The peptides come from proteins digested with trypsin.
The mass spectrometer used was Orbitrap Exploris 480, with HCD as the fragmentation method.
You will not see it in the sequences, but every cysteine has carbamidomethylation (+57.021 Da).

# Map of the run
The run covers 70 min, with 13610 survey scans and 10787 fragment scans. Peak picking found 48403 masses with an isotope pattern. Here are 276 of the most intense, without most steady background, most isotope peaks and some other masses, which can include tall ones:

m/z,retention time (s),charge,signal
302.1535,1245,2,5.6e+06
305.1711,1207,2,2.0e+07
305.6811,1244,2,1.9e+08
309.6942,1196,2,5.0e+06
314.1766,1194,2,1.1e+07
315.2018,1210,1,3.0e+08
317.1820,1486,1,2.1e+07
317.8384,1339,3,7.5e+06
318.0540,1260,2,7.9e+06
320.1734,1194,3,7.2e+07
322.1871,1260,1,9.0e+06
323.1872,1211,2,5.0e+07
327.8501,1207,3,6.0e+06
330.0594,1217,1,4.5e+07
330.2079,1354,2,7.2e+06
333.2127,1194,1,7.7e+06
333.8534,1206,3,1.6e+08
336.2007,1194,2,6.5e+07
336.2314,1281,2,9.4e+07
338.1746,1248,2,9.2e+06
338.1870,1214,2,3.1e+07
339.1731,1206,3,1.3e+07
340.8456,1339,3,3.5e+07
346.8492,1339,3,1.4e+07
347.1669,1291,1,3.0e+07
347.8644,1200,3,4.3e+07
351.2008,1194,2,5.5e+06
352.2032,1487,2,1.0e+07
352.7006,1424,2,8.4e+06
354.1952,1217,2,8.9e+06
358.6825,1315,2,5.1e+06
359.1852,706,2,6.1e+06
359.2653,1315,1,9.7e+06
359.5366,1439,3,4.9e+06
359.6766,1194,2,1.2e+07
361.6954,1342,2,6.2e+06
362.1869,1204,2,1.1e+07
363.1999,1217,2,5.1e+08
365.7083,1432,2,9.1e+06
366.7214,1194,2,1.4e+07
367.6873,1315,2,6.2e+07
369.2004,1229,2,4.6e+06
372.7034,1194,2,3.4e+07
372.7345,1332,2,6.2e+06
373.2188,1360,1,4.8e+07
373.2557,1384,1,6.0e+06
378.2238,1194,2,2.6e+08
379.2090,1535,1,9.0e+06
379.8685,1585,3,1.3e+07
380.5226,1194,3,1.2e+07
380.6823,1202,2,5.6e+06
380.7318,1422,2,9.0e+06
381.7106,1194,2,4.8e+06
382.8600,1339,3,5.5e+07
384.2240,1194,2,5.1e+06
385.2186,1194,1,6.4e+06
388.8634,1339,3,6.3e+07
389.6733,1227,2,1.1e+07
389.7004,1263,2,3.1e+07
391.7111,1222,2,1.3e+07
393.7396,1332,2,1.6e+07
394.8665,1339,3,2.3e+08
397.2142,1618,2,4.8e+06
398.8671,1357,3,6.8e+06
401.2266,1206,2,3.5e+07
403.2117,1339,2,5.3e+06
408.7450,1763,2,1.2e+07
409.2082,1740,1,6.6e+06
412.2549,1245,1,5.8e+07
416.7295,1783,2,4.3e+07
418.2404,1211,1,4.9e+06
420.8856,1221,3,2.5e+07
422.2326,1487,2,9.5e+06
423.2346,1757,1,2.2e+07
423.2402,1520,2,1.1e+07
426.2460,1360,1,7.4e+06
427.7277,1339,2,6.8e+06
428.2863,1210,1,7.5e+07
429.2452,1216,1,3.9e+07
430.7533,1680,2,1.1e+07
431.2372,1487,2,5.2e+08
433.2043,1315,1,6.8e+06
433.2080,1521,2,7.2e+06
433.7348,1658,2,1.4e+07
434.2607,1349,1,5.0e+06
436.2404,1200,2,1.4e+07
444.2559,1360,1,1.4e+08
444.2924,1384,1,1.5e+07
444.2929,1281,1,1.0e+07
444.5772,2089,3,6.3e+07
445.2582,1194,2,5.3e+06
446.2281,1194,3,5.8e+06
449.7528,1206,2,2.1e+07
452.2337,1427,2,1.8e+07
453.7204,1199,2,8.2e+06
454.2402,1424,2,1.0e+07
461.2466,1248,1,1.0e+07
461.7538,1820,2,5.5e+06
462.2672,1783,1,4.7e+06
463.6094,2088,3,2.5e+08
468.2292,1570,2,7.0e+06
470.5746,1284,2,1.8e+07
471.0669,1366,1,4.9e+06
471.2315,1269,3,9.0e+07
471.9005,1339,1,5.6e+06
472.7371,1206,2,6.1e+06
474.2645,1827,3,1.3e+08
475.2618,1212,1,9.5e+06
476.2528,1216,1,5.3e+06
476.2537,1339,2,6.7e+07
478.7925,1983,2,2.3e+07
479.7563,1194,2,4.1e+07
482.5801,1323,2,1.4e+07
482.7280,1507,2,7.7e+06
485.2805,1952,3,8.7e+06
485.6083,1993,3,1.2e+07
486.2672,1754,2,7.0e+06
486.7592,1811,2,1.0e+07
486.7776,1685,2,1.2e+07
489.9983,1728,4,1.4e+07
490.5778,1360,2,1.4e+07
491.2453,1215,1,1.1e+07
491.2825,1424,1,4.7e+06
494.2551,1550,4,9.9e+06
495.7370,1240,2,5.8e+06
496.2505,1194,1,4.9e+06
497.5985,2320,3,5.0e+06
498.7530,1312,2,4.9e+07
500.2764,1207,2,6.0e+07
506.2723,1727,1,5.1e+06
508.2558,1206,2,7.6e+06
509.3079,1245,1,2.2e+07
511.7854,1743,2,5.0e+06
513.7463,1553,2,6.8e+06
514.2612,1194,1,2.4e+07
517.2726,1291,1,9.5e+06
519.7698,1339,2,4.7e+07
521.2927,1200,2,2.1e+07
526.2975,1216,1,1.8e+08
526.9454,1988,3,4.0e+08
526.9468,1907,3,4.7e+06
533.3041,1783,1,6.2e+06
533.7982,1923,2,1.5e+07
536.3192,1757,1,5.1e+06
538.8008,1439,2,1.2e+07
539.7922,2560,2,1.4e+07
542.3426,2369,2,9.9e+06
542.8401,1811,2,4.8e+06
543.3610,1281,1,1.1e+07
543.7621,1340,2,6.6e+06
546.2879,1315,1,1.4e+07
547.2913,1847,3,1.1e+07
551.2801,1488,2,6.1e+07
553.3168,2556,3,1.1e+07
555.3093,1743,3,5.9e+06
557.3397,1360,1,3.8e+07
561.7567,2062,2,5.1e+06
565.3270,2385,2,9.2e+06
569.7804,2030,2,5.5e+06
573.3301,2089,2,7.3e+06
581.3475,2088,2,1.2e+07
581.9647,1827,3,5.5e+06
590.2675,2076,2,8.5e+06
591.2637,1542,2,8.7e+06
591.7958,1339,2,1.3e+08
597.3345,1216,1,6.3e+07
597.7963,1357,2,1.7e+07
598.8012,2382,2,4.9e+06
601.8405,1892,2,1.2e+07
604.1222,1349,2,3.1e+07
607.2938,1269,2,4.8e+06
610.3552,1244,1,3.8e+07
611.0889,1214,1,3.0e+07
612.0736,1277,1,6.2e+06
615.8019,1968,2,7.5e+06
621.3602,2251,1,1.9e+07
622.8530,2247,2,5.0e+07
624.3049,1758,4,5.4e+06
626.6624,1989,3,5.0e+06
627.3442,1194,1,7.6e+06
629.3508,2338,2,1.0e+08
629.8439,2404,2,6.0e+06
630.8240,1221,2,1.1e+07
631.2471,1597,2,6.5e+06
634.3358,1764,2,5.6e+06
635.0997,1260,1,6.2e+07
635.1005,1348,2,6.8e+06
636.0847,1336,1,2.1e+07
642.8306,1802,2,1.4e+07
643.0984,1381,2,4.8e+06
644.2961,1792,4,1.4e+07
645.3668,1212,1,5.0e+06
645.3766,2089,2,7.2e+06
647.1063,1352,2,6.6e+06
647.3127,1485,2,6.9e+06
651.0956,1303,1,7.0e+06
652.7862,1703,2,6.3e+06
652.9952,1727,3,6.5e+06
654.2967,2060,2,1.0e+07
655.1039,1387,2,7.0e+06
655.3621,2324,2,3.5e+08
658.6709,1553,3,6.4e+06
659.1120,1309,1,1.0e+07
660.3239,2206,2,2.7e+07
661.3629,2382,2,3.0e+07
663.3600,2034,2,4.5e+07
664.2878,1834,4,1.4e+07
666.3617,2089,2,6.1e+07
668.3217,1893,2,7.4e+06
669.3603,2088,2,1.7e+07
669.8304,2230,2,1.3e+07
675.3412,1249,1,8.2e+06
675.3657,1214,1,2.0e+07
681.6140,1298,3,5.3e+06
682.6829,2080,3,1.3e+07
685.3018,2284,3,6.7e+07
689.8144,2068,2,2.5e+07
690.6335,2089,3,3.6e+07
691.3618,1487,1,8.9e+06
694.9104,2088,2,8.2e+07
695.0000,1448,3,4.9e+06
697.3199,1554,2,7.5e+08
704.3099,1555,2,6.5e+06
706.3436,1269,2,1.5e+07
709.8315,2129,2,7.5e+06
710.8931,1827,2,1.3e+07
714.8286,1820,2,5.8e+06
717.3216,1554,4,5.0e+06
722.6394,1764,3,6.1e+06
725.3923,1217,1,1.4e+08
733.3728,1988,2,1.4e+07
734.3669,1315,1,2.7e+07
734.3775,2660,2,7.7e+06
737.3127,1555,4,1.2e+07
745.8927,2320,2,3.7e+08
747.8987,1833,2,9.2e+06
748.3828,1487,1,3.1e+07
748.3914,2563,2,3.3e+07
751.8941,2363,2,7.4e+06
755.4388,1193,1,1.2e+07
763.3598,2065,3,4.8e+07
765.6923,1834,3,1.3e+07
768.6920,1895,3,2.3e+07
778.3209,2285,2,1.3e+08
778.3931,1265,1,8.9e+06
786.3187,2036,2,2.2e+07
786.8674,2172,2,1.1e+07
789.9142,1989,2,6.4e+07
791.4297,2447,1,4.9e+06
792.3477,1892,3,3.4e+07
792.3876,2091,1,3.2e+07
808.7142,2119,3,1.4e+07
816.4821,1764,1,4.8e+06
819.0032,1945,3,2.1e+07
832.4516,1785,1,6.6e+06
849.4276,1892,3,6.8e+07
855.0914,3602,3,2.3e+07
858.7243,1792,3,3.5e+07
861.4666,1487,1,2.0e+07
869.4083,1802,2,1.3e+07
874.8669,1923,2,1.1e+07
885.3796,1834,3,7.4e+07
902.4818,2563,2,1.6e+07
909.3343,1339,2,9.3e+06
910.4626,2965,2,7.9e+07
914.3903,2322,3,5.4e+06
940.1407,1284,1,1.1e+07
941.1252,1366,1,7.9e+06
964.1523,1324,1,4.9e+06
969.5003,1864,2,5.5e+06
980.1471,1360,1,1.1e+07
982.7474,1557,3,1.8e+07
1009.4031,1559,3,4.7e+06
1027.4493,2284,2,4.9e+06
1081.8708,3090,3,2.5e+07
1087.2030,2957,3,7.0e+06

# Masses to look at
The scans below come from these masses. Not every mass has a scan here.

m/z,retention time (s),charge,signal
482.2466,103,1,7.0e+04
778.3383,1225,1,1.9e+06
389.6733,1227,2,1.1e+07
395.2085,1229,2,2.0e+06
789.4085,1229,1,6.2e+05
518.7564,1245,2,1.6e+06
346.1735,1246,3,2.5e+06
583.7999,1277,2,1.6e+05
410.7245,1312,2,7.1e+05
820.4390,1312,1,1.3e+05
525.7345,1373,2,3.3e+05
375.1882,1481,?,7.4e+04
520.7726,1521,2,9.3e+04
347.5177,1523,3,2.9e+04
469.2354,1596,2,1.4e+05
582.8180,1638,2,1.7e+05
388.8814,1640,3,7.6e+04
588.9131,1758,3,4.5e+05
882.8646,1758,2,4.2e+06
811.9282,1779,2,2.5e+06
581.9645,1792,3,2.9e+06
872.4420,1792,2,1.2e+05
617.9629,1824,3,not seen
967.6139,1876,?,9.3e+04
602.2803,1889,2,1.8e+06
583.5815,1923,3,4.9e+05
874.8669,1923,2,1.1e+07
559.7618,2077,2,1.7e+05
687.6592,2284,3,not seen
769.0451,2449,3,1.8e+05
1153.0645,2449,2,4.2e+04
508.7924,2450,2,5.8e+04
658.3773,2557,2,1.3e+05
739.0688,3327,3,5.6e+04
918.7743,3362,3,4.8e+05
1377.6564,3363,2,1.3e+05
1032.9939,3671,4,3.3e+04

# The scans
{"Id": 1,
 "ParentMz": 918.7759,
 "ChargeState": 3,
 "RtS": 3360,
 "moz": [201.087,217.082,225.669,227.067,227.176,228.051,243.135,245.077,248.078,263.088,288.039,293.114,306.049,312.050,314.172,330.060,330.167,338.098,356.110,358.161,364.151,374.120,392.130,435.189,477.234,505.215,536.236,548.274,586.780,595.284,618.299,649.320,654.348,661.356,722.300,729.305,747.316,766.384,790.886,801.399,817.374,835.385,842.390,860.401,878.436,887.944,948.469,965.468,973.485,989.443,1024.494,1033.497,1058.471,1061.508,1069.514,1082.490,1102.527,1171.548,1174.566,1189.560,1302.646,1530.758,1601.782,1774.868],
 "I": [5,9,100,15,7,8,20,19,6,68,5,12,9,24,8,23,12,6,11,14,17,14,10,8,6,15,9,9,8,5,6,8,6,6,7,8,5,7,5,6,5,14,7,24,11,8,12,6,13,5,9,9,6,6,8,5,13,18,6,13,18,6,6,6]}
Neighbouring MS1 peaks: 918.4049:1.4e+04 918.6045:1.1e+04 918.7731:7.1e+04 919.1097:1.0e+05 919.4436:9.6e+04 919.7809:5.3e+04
Peptide call: IKASDESELESLLDATAYEALLEDE (prob. 99%)
Peak identities: y2 263.088 | b8 860.401 | y2-H2O 245.077 | b12 1302.646 | b11-H2O 1171.548 | AYE internal 364.151 | y4 505.215 | LED internal 358.161 | y3-H2O 374.120 | b10 1102.527 | b9 973.485 | b11 1189.560 | SEL internal 330.167 | b17-H2O++ 878.436 | y3 392.130 | b19-H2O++ 1024.494 | b19++ 1033.497 | AYEA internal 435.189 | EAL internal 314.172 | b8-H2O 842.390 | b14 1530.758 | b15 1601.782 | y5 618.299 | YEAL internal 477.234 | b15++ 801.399 | b11++ 595.284

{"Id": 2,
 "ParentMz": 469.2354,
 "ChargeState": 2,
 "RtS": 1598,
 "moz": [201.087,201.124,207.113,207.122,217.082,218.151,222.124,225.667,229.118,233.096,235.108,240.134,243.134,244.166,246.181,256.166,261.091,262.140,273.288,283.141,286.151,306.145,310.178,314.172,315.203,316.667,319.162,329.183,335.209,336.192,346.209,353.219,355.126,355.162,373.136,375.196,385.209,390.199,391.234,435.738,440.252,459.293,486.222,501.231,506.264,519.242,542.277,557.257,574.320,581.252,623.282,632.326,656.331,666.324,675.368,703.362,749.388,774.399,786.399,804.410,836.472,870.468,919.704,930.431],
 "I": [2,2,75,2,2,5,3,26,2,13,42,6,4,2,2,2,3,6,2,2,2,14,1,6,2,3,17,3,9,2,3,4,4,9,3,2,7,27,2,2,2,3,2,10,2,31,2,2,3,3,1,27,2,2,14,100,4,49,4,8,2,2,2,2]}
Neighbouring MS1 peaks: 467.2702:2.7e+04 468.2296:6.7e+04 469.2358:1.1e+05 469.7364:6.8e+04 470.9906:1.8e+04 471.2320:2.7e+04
Peptide call: YAAIEAGDK (prob. 99%)
Peak identities: y7 703.362 | a2 207.113 | y8 774.399 | b2 235.108 | y5 519.242 | y4 390.199 | y6 632.326 | y3 319.162 | b3 306.145 | y5-H2O 501.231 | AAIE internal 385.209 | AIE internal 314.172 | y2 262.140 | IE internal 243.134 | EAGD internal 373.136 | y6++ 316.667 | AAI internal 256.166 | EA internal 201.087

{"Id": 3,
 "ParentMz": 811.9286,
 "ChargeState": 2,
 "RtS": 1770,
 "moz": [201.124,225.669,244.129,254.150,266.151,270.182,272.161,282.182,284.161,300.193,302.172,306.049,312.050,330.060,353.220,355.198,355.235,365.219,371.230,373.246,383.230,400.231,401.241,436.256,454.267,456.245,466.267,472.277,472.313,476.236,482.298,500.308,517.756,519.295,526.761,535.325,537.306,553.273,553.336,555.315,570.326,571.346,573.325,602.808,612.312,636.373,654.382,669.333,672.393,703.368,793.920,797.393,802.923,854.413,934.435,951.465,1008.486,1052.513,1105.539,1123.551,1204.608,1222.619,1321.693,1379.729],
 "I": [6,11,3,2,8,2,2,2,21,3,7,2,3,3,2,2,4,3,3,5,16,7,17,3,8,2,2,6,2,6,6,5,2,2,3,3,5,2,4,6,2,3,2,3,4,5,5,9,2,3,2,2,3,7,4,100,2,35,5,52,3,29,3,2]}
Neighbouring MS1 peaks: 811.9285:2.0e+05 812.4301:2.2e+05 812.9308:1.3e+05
Peptide call: VTTVVATPGQGPDRPQ (prob. 99%)
Peak identities: y9 951.465 | y11 1123.551 | y10 1052.513 | y12 1222.619 | b3-H2O 284.161 | b4 401.241 | b4-H2O 383.230 | y6 669.333 | y3 400.231 | y8 854.413 | b3 302.172 | b2 201.124 | b5-H2O 482.298 | y9++ 476.236 | b5 500.308 | a4 373.246 | b7-H2O 654.382 | y11-H2O 1105.539 | y9-NH3 934.435 | y5 612.312 | b6-H2O 553.336 | y10++ 526.761 | prec-H2O++ 802.923 | y12-H2O 1204.608 | TVV internal 300.193 | TVVA internal 371.230 | b6 571.346 | y2 244.129 | y13 1321.693 | y12-H2O++ 602.808 | y7 797.393 | b14 1379.729 | y10-H2O++ 517.756 | y11-H2O++ 553.273 | b7 672.393 | a5 472.313 | TVV-H2O internal 282.182 | VVA internal 270.182 | VAT internal 272.161 | VAT-H2O internal 254.150

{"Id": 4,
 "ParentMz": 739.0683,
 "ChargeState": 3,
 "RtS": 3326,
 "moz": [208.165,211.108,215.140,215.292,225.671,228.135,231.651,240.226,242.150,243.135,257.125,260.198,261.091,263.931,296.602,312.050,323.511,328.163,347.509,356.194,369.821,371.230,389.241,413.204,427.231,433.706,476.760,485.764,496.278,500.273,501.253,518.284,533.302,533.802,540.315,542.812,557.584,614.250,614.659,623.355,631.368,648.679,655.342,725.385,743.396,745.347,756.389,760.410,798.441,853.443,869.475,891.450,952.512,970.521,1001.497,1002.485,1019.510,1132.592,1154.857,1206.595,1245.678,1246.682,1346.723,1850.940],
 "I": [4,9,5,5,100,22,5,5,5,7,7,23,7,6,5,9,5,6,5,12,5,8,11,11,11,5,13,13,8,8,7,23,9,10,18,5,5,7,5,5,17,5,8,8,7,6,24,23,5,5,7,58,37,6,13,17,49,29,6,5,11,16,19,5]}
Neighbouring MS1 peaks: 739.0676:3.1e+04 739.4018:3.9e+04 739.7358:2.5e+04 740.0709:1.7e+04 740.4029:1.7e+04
Peptide call: VQQAIDTITLLQMEIEELK (prob. 99%)
Peak identities: y7 891.450 | y8 1019.510 | b9-H2O 952.512 | y9 1132.592 | b7 756.389 | y2 260.198 | y4 518.284 | y6 760.410 | b2 228.135 | y11 1346.723 | b5 540.315 | y8-NH3 1002.485 | y5 631.368 | y10 13C 1246.682 | y8-H2O 1001.497 | b3 356.194 | y3 389.241 | y10 1245.678 | b4 427.231 | b2-NH3 211.108 | y3-H2O 371.230 | y4-H2O 500.273 | b6 655.342 | y4-NH3 501.253 | b8 869.475 | ME internal 261.091 | EI internal 243.135 | QQ internal 257.125 | QQA internal 328.163 | b9 970.521 | TI internal 215.140 | LQ internal 242.150

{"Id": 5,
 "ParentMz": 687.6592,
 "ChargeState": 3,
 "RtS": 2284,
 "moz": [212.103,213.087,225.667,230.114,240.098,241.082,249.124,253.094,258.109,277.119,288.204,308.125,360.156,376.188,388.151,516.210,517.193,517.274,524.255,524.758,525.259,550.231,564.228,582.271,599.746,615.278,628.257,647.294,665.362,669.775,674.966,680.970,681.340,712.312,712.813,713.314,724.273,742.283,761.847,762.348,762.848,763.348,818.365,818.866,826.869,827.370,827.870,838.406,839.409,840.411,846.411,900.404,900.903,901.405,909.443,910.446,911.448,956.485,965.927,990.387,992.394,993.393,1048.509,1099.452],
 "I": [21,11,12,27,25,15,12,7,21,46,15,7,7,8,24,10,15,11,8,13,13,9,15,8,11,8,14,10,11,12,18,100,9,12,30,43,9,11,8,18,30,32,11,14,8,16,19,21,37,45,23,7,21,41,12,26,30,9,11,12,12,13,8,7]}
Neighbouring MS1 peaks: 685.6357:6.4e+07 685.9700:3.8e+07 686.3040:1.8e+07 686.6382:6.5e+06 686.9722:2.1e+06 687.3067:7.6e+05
Peptide call: LSNERDDFQYQYVDIR (prob. 40%)
Peak identities: y2 288.204 | y15-NH3++ 965.927 | y5 665.362 | y7 956.485

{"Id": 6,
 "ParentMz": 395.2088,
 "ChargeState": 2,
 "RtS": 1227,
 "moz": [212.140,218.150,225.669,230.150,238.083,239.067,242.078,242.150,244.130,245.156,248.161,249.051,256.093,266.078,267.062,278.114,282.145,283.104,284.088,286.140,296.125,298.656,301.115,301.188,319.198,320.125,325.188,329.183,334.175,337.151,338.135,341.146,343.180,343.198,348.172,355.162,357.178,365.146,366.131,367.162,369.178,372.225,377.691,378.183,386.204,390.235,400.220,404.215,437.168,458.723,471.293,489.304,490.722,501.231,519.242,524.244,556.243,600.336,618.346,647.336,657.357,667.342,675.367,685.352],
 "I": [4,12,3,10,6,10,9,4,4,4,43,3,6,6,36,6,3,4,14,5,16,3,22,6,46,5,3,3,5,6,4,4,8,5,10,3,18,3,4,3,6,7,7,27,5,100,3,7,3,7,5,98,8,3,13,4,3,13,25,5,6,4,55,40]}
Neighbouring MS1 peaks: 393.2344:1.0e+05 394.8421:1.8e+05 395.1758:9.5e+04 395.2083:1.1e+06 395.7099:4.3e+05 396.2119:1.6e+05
Peptide call: NGEVAATK (prob. 99%)
Peak identities: y4 390.235 | y5 489.304 | y7 675.367 | y3 319.198 | y2 248.161 | y6 618.346 | b3 301.115 | GEVA internal 357.178 | b3-NH3 284.088 | y6-H2O 600.336 | y2-H2O 230.150 | y4-H2O 372.225 | y7-H2O 657.357 | y3-H2O 301.188 | prec-H2O++ 386.204 | y5-H2O 471.293 | GEV internal 286.140 | VAAT internal 343.198 | AAT internal 244.130 | VAA internal 242.150 | b3-H2O 283.104 | b6-H2O 524.244 | y5++ 245.156 | y7-H2O++ 329.183

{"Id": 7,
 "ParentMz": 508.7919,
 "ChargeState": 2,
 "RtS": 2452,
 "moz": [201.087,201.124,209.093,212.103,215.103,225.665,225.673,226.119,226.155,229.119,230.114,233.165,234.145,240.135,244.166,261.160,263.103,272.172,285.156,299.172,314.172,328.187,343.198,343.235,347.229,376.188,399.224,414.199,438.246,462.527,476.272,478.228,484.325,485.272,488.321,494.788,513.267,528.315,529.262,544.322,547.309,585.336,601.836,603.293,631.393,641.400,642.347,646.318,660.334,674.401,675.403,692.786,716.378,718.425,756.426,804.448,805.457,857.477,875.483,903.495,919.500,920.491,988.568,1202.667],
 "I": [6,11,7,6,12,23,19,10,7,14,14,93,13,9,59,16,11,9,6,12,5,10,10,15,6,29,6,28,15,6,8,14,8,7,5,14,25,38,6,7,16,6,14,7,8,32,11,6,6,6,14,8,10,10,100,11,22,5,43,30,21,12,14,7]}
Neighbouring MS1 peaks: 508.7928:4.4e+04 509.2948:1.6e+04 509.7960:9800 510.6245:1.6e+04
Peptide call: LFDLGQVPK (prob. 99%)
Peak identities: y7 756.426 | a2 233.165 | y2 244.166 | y5 528.315 | y6 641.400 | y8 903.495 | b3 376.188 | DLGQ internal 414.199 | b2 261.160 | y3 343.235 | LGQ internal 299.172 | y2-H2O 226.155 | GQV internal 285.156

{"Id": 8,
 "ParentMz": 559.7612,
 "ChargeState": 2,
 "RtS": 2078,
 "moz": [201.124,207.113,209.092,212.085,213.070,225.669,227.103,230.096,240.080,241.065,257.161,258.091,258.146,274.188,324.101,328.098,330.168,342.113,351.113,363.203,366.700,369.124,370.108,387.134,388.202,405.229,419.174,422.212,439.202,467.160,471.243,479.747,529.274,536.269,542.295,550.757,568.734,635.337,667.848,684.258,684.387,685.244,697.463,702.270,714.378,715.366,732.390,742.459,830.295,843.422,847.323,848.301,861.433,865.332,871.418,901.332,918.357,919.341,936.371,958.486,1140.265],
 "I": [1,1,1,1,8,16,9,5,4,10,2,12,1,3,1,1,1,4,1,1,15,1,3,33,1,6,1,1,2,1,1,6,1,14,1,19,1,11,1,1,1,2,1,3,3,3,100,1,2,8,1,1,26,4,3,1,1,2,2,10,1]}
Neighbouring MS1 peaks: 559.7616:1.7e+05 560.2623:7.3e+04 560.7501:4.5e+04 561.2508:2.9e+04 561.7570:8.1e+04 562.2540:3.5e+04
Peptide call: CPEPVMMVR (prob. 99%)
Peak identities: y6 732.390 | b3 387.134 | y7 861.433 | prec-H2O++ 550.757 | y6++ 366.700 | y4 536.269 | b2 258.091 | y5 635.337 | y8 958.486 | PE internal 227.103 | y7-H2O 843.422 | y3 405.229 | y8++ 479.747 | a2 230.096 | b2-H2O 240.080 | y2 274.188 | y6-NH3 715.366 | y2-NH3 257.161 | PE-H2O internal 209.092 | b3-H2O 369.124 | y3-NH3 388.202 | y7-H2O++ 422.212

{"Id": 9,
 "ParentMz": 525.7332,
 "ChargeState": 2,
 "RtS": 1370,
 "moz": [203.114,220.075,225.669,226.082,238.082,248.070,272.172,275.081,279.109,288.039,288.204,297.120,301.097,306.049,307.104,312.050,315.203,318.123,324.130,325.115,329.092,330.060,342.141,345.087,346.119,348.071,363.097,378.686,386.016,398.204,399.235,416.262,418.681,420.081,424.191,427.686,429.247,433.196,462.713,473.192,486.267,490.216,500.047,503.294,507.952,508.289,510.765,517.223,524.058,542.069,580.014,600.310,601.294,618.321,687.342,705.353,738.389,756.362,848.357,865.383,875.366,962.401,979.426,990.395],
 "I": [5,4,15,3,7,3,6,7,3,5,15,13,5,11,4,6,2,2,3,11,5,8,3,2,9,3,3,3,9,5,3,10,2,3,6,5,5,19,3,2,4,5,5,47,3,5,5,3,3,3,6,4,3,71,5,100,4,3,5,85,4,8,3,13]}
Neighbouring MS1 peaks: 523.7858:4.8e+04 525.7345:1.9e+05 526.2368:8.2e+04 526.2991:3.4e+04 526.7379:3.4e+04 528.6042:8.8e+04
Peptide call: ANCSDSQLR (prob. 99%)
Peak identities: y6 705.353 | y7 865.383 | y5 618.321 | y4 503.294 | y7++ 433.196 | y2 288.204 | y3 416.262 | b3 346.119 | y8-NH3 962.401 | NC internal 275.081 | y7-H2O++ 424.191 | y7-NH3 848.357 | b3-NH3 329.092 | y6-H2O 687.342 | y8++ 490.216 | y5-H2O 600.310 | CS-CO internal 220.075 | y4-NH3 486.267 | y3-NH3 399.235 | prec-NH3++ 517.223 | CSD internal 363.097 | CS internal 248.070 | y5-NH3 601.294 | y8 979.426 | CSD-H2O internal 345.087 | a3 318.123

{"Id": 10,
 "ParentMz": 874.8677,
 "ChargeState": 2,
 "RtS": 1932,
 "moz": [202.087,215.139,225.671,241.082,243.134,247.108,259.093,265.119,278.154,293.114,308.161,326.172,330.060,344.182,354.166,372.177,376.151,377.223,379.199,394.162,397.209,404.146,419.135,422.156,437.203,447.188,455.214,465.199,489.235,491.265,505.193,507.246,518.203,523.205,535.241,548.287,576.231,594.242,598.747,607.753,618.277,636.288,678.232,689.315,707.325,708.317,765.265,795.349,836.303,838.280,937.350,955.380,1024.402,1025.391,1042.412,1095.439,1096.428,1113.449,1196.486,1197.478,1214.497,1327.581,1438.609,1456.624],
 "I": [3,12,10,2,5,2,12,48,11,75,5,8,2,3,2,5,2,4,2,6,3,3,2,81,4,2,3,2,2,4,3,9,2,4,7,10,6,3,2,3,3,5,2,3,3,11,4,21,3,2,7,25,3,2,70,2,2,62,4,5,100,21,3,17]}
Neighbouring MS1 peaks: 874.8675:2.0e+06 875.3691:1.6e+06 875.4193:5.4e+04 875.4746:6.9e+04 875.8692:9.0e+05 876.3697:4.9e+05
Peptide call: YEEITASCSCGNVMK (prob. 99%)
Peak identities: y11 1214.497 | b3 422.156 | b2 293.114 | y9 1042.412 | y10 1113.449 | a2 265.119 | y8 955.380 | y12 1327.581 | y7 795.349 | y13 1456.624 | EE internal 259.093 | IT internal 215.139 | y6 708.317 | y2 278.154 | y5 548.287 | a4 507.246 | EIT-H2O internal 326.172 | b4 535.241 | a3 394.162 | b5 636.288 | EEI internal 372.177 | EI internal 243.134 | y11-NH3 1197.478 | y11-H2O 1196.486 | y4 491.265 | y3 377.223 | EIT internal 344.182 | y13-H2O 1438.609 | b6-H2O 689.315 | b5-H2O 618.277 | b6 707.325 | y11++ 607.753 | b3-H2O 404.146 | y9-H2O 1024.402 | EEI-H2O internal 354.166 | y10-NH3 1096.428 | y10-H2O 1095.439 | y11-H2O++ 598.747 | EE-H2O internal 241.082 | y9-NH3 1025.391 | SCGN internal 419.135

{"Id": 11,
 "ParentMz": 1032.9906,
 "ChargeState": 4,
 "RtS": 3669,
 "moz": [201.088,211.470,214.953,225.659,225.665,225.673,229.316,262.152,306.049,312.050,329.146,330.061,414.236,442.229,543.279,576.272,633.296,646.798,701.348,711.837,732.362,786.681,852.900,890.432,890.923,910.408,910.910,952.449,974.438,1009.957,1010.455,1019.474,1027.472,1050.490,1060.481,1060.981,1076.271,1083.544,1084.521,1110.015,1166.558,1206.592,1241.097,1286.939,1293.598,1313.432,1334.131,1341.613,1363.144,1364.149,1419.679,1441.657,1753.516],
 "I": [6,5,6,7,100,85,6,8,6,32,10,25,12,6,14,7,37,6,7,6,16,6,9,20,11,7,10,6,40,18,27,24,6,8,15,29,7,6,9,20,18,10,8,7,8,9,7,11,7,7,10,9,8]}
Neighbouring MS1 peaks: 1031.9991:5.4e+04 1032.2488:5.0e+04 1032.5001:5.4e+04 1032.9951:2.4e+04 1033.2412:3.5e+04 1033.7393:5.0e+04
Peptide call: unknown

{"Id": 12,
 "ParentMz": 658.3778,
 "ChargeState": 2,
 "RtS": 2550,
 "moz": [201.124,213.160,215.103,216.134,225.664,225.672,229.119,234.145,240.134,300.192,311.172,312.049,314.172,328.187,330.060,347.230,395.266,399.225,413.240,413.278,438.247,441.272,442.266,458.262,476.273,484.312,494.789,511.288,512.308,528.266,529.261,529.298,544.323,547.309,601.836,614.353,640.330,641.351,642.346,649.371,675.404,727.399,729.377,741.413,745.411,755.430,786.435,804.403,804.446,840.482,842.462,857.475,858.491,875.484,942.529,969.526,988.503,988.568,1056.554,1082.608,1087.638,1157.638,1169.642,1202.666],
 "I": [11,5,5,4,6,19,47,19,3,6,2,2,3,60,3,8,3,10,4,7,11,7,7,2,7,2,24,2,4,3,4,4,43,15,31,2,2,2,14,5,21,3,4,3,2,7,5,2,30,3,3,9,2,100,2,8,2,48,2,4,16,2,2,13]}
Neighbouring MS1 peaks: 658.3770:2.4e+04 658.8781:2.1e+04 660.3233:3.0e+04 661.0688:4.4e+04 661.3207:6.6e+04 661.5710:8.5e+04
Peptide call: IDVIAEKAELSK (prob. 99%)
Peak identities: y8 875.484 | b3 328.187 | y9 988.568 | b2 229.119 | y10++ 544.323 | y11++ 601.836 | y7 804.446 | y9++ 494.789 | y6 675.404 | y2 234.145 | y10 1087.638 | y5 547.309 | y11 1202.666 | y8++ 438.247 | a2 201.124 | DVIA internal 399.225 | y8-H2O 857.475 | b9 969.526 | y3 347.230 | b4 441.272 | y4 476.273 | IAEK internal 442.266 | a4 413.278 | a3 300.192 | VI internal 213.160 | prec-H2O++ 649.371 | DV internal 215.103 | y7-H2O 786.435 | VIAE internal 413.240 | y5-H2O 529.298 | b10 1082.608 | y2-H2O 216.134 | b5 512.308 | b8 840.482 | IAE internal 314.172 | b6 641.351 | y4-H2O 458.262 | a5 484.312 | b11 1169.642

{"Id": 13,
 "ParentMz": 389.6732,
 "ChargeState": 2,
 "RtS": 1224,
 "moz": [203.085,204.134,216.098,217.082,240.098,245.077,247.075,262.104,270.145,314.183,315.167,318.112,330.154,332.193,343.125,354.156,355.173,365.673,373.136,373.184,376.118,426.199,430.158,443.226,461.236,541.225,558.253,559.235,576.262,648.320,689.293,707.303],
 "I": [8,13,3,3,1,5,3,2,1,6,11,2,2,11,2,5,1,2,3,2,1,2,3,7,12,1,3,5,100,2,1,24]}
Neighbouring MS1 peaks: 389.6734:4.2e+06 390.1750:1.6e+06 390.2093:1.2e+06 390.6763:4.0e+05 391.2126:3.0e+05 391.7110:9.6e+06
Peptide call: AMDEQGK (prob. 99%)
Peak identities: y5 576.262 | y6 707.303 | y2 204.134 | y4 461.236 | y3 332.193 | y3-NH3 315.167 | b2 203.085 | y4-H2O 443.226 | y3-H2O 314.183 | y6++ 354.156 | y5-NH3 559.235 | DE internal 245.077 | DEQ internal 373.136 | MD internal 247.075 | y5-H2O 558.253 | DEQG internal 430.158 | DE-CO internal 217.082 | b3 318.112 | y6-H2O 689.293 | MDE internal 376.118

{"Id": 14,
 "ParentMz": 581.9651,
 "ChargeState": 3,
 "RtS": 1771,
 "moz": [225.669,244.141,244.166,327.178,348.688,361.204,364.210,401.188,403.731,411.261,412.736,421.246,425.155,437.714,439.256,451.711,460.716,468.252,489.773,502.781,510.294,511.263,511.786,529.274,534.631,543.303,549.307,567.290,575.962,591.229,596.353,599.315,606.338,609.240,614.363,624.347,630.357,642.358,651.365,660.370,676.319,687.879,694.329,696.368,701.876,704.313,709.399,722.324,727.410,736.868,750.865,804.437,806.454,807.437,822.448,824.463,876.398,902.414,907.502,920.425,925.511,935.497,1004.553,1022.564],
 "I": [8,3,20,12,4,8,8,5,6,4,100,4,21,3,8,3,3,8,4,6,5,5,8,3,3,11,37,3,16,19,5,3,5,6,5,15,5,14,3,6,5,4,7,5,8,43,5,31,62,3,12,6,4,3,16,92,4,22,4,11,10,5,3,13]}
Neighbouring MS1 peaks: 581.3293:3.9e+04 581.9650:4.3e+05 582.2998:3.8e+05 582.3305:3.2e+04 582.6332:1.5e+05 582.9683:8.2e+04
Peptide call: SRT(ph)PSLPTPPTREPK (prob. 90%); alternatively S(ph)RTPSLPTPPTREPK (prob. 5%)
Too few site-determining ions to place the modification firmly.
Peak identities (first sequence): y7++ 412.736 | y7 824.463 | y6 727.410 | b6-H2O 704.313 | prec-H3PO4+++ 549.307 | b6 722.324 | b8-H2O 902.414 | b3 425.155 | y2 244.166 | b5-H2O 591.229 | prec-H2O+++ 575.962 | b8-H3PO4 822.448 | b6-H3PO4 624.347 | y9 1022.564 | b13++ 750.865 | b3-H3PO4 327.178 | b8 920.425 | y8 925.511 | b13-H3PO4++ 701.876 | y6++ 364.210 | y9++ 511.786 | b7-H3PO4++ 361.204 | a6 694.329 | b5 609.240 | y9-H2O++ 502.781 | y7-H2O++ 403.731 | y12++ 660.370 | b5-H3PO4 511.263 | b7-H2O++ 401.188 | y6-H2O 709.399 | y5 630.357 | y7-H2O 806.454 | y8-H2O 907.502 | y9-H2O 1004.553 | y7-NH3 807.437 | b8-H2O++ 451.711 | y12-H2O++ 651.365 | b2 244.141 | b8++ 460.716

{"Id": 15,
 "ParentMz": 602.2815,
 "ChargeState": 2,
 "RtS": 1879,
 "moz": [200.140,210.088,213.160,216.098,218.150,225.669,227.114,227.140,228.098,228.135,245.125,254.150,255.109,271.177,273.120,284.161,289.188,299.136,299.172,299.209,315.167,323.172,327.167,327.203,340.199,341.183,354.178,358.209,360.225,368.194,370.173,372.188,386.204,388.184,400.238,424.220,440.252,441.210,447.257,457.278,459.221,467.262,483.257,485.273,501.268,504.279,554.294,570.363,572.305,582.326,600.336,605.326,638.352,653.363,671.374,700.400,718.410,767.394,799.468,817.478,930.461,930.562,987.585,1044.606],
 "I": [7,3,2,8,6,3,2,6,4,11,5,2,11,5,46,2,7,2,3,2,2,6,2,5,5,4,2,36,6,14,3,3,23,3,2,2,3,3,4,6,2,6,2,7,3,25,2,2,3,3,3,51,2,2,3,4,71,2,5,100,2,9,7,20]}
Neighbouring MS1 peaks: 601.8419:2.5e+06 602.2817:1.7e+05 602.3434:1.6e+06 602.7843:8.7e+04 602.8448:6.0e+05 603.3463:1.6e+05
Peptide call: DGTYETIYNK (prob. 50%)
Peak identities: y6 767.394 | y7 930.461 | y5 638.352 | y3 424.220
Likely also present: SAGGIVLTGSAAAK, charge 2, m/z 601.84; its peaks: b3 216.098 | y2 218.150 | b4 273.120 | y3 289.188 | y4 360.225 | b5 386.204 | y5 447.257 | b6 485.273 | y6 504.279 | y7 605.326 | y8 718.410 | y9 817.478 | y10 930.562 | y11 987.585 | y12 1044.606

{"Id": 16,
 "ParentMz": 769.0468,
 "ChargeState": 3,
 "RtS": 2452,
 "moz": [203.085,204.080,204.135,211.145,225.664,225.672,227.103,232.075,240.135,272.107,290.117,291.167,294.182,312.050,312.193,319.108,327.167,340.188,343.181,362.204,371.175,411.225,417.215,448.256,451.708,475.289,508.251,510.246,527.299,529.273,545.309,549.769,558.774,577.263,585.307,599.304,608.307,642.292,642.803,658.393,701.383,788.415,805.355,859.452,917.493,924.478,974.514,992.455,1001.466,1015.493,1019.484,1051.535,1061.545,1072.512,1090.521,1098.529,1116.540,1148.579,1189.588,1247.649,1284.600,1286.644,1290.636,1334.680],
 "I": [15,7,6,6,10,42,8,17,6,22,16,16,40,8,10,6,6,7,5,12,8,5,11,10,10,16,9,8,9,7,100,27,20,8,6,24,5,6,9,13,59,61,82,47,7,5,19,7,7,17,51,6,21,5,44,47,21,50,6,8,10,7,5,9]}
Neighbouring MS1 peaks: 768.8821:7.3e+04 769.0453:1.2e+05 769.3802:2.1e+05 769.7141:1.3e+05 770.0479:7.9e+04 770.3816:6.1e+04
Peptide call: YPTQSPMPLTVACASPELASGK (prob. 99%)
Peak identities: b7 805.355 | y8 788.415 | y7 701.383 | y10 1019.484 | y9 859.452 | b10-H2O 1098.529 | y11 1090.521 | PLT-H2O internal 294.182 | b10 1116.540 | b9 1015.493 | AC internal 232.075 | y5 475.289 | y3 291.167 | y4 362.204 | PLT internal 312.193 | b5 577.263 | y10++ 510.246 | PE internal 227.103 | AC-CO internal 204.080 | y10-H2O 1001.466 | b12 1286.644 | PEL internal 340.188 | PTQ internal 327.167 | PL internal 211.145 | y12 1189.588 | CAS internal 319.108 | y2 204.135 | PTQSPM internal 642.292 | PELA internal 411.225 | y13 1290.636 | y11-H2O 1072.512

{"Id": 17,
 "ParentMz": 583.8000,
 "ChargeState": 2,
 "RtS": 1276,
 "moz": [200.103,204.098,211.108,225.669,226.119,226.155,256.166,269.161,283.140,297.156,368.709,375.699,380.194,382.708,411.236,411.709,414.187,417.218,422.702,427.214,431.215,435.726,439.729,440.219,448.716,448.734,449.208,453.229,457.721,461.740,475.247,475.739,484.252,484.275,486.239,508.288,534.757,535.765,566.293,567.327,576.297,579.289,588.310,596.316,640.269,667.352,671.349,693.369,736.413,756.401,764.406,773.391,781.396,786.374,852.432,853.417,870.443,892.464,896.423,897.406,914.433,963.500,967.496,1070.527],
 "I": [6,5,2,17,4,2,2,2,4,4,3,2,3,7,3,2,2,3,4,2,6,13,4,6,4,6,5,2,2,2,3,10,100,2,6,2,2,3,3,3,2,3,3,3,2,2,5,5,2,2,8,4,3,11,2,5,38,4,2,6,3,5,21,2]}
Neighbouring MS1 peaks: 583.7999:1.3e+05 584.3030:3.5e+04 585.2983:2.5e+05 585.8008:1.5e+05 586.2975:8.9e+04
Peptide call: GAAPPGQKGQANA (prob. 99%)
Peak identities: y10++ 484.252 | y9 870.443 | y10 967.496 | y9++ 435.726 | y10-NH3++ 475.739 | b9 764.406 | b9++ 382.708 | b3 200.103 | y2 204.098 | y9-NH3 853.417 | b11 963.500 | b4 297.156 | y8 773.391 | PGQ internal 283.140 | b10 892.464 | y6 588.310 | PGQK internal 411.236 | b7 579.289 | PGQKGQ internal 596.316 | PPGQ internal 380.194 | PPGQK internal 508.288 | y9-NH3++ 427.214 | a9 736.413 | a4 269.161

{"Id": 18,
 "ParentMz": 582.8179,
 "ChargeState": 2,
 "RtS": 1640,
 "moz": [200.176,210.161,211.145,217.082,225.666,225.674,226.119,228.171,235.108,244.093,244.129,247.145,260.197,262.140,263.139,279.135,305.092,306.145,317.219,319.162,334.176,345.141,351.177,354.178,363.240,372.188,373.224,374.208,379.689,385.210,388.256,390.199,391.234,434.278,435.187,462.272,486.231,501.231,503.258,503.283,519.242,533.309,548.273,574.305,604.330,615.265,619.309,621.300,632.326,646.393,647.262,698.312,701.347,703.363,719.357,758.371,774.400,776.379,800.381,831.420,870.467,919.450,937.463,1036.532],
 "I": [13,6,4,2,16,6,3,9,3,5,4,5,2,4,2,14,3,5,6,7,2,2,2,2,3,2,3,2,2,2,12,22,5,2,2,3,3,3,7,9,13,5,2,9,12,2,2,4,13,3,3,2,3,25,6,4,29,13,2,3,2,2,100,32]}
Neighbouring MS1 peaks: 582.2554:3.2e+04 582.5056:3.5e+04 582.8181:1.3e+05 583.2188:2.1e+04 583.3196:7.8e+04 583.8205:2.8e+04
Compared with scan 2, this peptide measures about 227.16 Da heavier. Shared peaks include that scan's y2, y3, y4, y5, y6, y7 and y8. Moved by the same mass: that scan's b2 to 462.272 (b4 here), b3 to 533.309 (b5 here).
Peptide call: KVYAAIEAGDK (prob. 99%)
Peak identities: y9 937.463 | y10 1036.532 | y8 774.400 | y7 703.363 | y4 390.199 | a2 200.176 | y5 519.242 | y6 632.326 | b2 228.171 | prec-NH3++ 574.305 | y3 319.162 | b2-H2O 210.161 | b5 533.309 | b3 391.234 | AGD internal 244.093 | YAA internal 306.145 | y2 262.140 | y2-H2O 244.129 | b2-NH3 211.145 | y5-H2O 501.231 | a3 363.240 | b4 462.272 | YA internal 235.108 | b3-H2O 373.224 | b6 646.393 | y4-H2O 372.188 | VYA internal 334.176 | AAIE internal 385.210 | y9-H2O 919.450 | b3-NH3 374.208 | a4 434.278 | VY internal 263.139

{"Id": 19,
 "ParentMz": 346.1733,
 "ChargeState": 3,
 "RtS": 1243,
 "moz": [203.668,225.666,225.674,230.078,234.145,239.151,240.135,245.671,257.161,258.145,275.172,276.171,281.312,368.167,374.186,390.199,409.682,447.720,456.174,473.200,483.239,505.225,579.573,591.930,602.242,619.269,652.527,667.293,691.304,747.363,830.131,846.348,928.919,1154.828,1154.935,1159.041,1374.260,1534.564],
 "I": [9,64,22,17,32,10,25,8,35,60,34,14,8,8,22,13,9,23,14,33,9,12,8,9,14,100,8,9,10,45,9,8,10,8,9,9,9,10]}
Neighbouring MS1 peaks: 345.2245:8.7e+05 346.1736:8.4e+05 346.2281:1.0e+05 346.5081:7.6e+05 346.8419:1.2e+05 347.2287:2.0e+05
Peptide call: AAFKNDDQK (prob. 99%)
Peak identities: y5 619.269 | y2-NH3 258.145 | y6 747.363 | y2-H2O 257.161 | y2 275.172 | KNDD internal 473.200 | y7++ 447.720 | y6++ 374.186 | ND internal 230.078 | FK internal 276.171 | y5-NH3 602.242 | y3 390.199 | y4 505.225 | y8++ 483.239

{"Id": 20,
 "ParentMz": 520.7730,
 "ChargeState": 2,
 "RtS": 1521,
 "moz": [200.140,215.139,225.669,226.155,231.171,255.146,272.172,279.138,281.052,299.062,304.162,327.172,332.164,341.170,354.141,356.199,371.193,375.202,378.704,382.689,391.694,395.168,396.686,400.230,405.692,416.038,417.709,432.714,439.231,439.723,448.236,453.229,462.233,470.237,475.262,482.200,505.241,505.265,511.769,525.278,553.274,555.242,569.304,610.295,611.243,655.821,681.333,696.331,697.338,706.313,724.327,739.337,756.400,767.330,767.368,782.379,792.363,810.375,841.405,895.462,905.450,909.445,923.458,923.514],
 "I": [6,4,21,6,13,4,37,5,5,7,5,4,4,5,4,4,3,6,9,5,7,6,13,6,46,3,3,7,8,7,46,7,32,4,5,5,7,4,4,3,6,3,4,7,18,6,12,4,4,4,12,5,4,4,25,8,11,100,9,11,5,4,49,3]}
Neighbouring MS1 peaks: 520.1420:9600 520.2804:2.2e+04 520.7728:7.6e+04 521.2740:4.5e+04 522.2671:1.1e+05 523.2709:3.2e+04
Peptide call: AKTDHGAEIV (prob. 99%)
Peak identities: b8 810.375 | b9 923.458 | b8++ 405.692 | b9++ 462.233 | b8-H2O++ 396.686 | y2 231.171 | b7 681.333 | a9 895.462 | b8-H2O 792.363 | y8 841.405 | a8 782.379 | b6 610.295 | b9-H2O++ 453.229 | b5 553.274 | HGAE internal 395.168 | b2 200.140 | y6-H2O++ 304.162 | b7++ 341.170 | b9-H2O 905.450 | prec-H2O++ 511.769 | b7-H2O++ 332.164 | TDH internal 354.141 | GAEI internal 371.193 | a5 525.278

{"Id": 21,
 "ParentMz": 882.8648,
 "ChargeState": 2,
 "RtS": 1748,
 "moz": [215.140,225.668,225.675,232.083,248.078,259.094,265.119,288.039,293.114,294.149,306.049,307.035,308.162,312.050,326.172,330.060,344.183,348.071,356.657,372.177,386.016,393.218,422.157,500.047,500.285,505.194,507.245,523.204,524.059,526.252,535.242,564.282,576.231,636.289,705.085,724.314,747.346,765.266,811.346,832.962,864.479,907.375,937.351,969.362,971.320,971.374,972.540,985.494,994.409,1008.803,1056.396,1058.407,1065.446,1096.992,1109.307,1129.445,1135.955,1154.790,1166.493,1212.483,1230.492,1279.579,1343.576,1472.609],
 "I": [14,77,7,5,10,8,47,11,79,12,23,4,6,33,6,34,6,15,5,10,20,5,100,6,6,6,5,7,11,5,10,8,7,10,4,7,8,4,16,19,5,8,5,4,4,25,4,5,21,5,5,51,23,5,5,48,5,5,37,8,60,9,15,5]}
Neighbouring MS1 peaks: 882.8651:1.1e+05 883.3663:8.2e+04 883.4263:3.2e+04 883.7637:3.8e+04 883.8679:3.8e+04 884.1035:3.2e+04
Relative to scan 10, this peptide measures about 15.99 Da heavier. Recurring here: scan 10's b2, b3, b4 and b5. Moved by the same mass: scan 10's y2 to 294.149, y3 to 393.218, y5 to 564.282, y6 to 724.314, y7 to 811.346.
Peptide call: YEEITASCSCGNVM(ox)K (prob. 99%)
Peak identities: b3 422.157 | b2 293.114 | y11 1230.492 | y9 1058.407 | y10 1129.445 | a2 265.119 | y11-CH4SO 1166.493 | y8 971.374 | y10-CH4SO 1065.446 | y9-CH4SO 994.409 | y7 811.346 | y12 1343.576 | IT internal 215.140 | y2 294.149 | b4 535.242 | b5 636.289 | EEI internal 372.177 | y12-CH4SO 1279.579 | y11-H2O 1212.483 | y5 564.282 | y8-CH4SO 907.375 | EE internal 259.094 | y7-CH4SO 747.346 | y6 724.314 | EIT-H2O internal 326.172 | EIT internal 344.183 | y5-CH4SO 500.285 | y13 1472.609 | a4 507.245 | y3 393.218

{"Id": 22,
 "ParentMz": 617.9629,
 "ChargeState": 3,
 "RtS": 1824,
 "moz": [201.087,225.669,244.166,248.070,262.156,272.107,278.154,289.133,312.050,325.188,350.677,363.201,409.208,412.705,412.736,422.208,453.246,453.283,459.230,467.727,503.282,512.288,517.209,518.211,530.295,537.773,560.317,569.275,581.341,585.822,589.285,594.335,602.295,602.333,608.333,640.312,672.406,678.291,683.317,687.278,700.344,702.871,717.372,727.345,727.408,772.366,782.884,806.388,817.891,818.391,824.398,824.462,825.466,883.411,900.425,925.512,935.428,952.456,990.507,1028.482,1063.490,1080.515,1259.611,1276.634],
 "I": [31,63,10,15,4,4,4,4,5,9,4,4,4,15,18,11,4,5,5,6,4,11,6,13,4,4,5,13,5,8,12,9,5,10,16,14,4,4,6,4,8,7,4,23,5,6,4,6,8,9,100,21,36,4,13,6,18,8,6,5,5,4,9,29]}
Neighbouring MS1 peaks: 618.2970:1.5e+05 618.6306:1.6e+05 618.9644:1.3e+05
Peptide call: AESCKPVQQPSAFGSMK (prob. 99%)
Peak identities: y8 824.398 | b2 201.087 | y12 1276.634 | y7 727.345 | y9-NH3 935.428 | y8++ 412.705 | SC internal 248.070 | y6 640.312 | b8 900.425 | y5 569.275 | y4 422.208 | y12-NH3 1259.611 | y15-NH3++ 13C 818.391 | PVQ internal 325.188 | y9 952.456 | y15-NH3++ 817.891 | y13++ 702.871 | b7 772.366 | y9-H2O++ 467.727 | y8-H2O 806.388 | b9 1028.482 | y10-NH3 1063.490 | KPVQ internal 453.283 | PVQQ internal 453.246 | y14++ 782.884 | y10 1080.515 | y2 278.154 | CK internal 289.133

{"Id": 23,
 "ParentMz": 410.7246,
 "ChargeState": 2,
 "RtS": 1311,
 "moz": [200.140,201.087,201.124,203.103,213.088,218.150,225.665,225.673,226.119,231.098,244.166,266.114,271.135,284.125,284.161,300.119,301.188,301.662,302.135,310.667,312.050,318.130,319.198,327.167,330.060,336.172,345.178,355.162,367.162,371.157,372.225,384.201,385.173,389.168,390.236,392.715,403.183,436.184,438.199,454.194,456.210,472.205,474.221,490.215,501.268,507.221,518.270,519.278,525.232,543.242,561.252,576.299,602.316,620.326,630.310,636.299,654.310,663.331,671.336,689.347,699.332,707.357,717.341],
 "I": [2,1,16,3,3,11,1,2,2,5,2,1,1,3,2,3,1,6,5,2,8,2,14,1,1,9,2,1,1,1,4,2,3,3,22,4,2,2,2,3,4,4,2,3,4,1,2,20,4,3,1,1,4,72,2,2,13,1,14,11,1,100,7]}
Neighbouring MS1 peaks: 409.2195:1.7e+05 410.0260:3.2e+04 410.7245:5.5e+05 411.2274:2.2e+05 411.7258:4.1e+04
Peptide call: LSTEATAK (prob. 99%)
Peak identities: y7 707.357 | y6 620.326 | y4 390.236 | y5 519.278 | b2 201.124 | y3 319.198 | y7-H2O 689.347 | y2 218.150 | y6-H2O++ 301.662 | TE internal 231.098 | TEA internal 302.135 | y4-H2O 372.225 | y6-H2O 602.316 | y5-H2O 501.268 | TEA-H2O internal 284.125 | STE-H2O internal 300.119 | TE-CO internal 203.103 | STEA internal 389.168 | TE-H2O internal 213.088 | y6++ 310.667 | STE internal 318.130 | b3-H2O 284.161 | y7-H2O++ 345.178 | TEAT internal 403.183 | y2-H2O 200.140 | y3-H2O 301.188 | EA internal 201.087

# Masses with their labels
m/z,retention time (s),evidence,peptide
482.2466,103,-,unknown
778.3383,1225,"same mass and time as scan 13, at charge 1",AMDEQGK
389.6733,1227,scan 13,AMDEQGK
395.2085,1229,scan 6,NGEVAATK
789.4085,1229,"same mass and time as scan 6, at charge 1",NGEVAATK
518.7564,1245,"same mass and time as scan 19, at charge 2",AAFKNDDQK
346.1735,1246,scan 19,AAFKNDDQK
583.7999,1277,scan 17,GAAPPGQKGQANA
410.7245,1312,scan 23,LSTEATAK
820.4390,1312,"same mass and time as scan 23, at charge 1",LSTEATAK
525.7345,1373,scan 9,ANCSDSQLR
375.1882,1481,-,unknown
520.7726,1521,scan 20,AKTDHGAEIV
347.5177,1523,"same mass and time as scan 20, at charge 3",AKTDHGAEIV
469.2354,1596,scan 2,YAAIEAGDK
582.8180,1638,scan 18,KVYAAIEAGDK
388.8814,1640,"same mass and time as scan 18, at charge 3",KVYAAIEAGDK
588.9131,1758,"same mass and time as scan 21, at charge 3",YEEITASCSCGNVM(ox)K
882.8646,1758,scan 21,YEEITASCSCGNVM(ox)K
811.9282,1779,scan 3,VTTVVATPGQGPDRPQ
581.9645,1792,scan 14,SRT(ph)PSLPTPPTREPK (site uncertain)
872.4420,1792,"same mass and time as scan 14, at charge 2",SRT(ph)PSLPTPPTREPK (site uncertain)
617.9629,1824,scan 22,AESCKPVQQPSAFGSMK
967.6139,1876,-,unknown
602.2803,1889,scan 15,DGTYETIYNK (only a guess)
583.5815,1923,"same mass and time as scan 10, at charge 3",YEEITASCSCGNVMK
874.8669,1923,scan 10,YEEITASCSCGNVMK
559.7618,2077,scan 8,CPEPVMMVR
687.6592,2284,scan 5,LSNERDDFQYQYVDIR (only a guess)
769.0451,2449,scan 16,YPTQSPMPLTVACASPELASGK
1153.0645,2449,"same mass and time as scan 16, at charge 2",YPTQSPMPLTVACASPELASGK
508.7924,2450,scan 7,LFDLGQVPK
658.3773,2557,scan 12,IDVIAEKAELSK
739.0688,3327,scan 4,VQQAIDTITLLQMEIEELK
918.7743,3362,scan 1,IKASDESELESLLDATAYEALLEDE
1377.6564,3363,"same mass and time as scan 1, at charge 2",IKASDESELESLLDATAYEALLEDE
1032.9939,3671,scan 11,unknown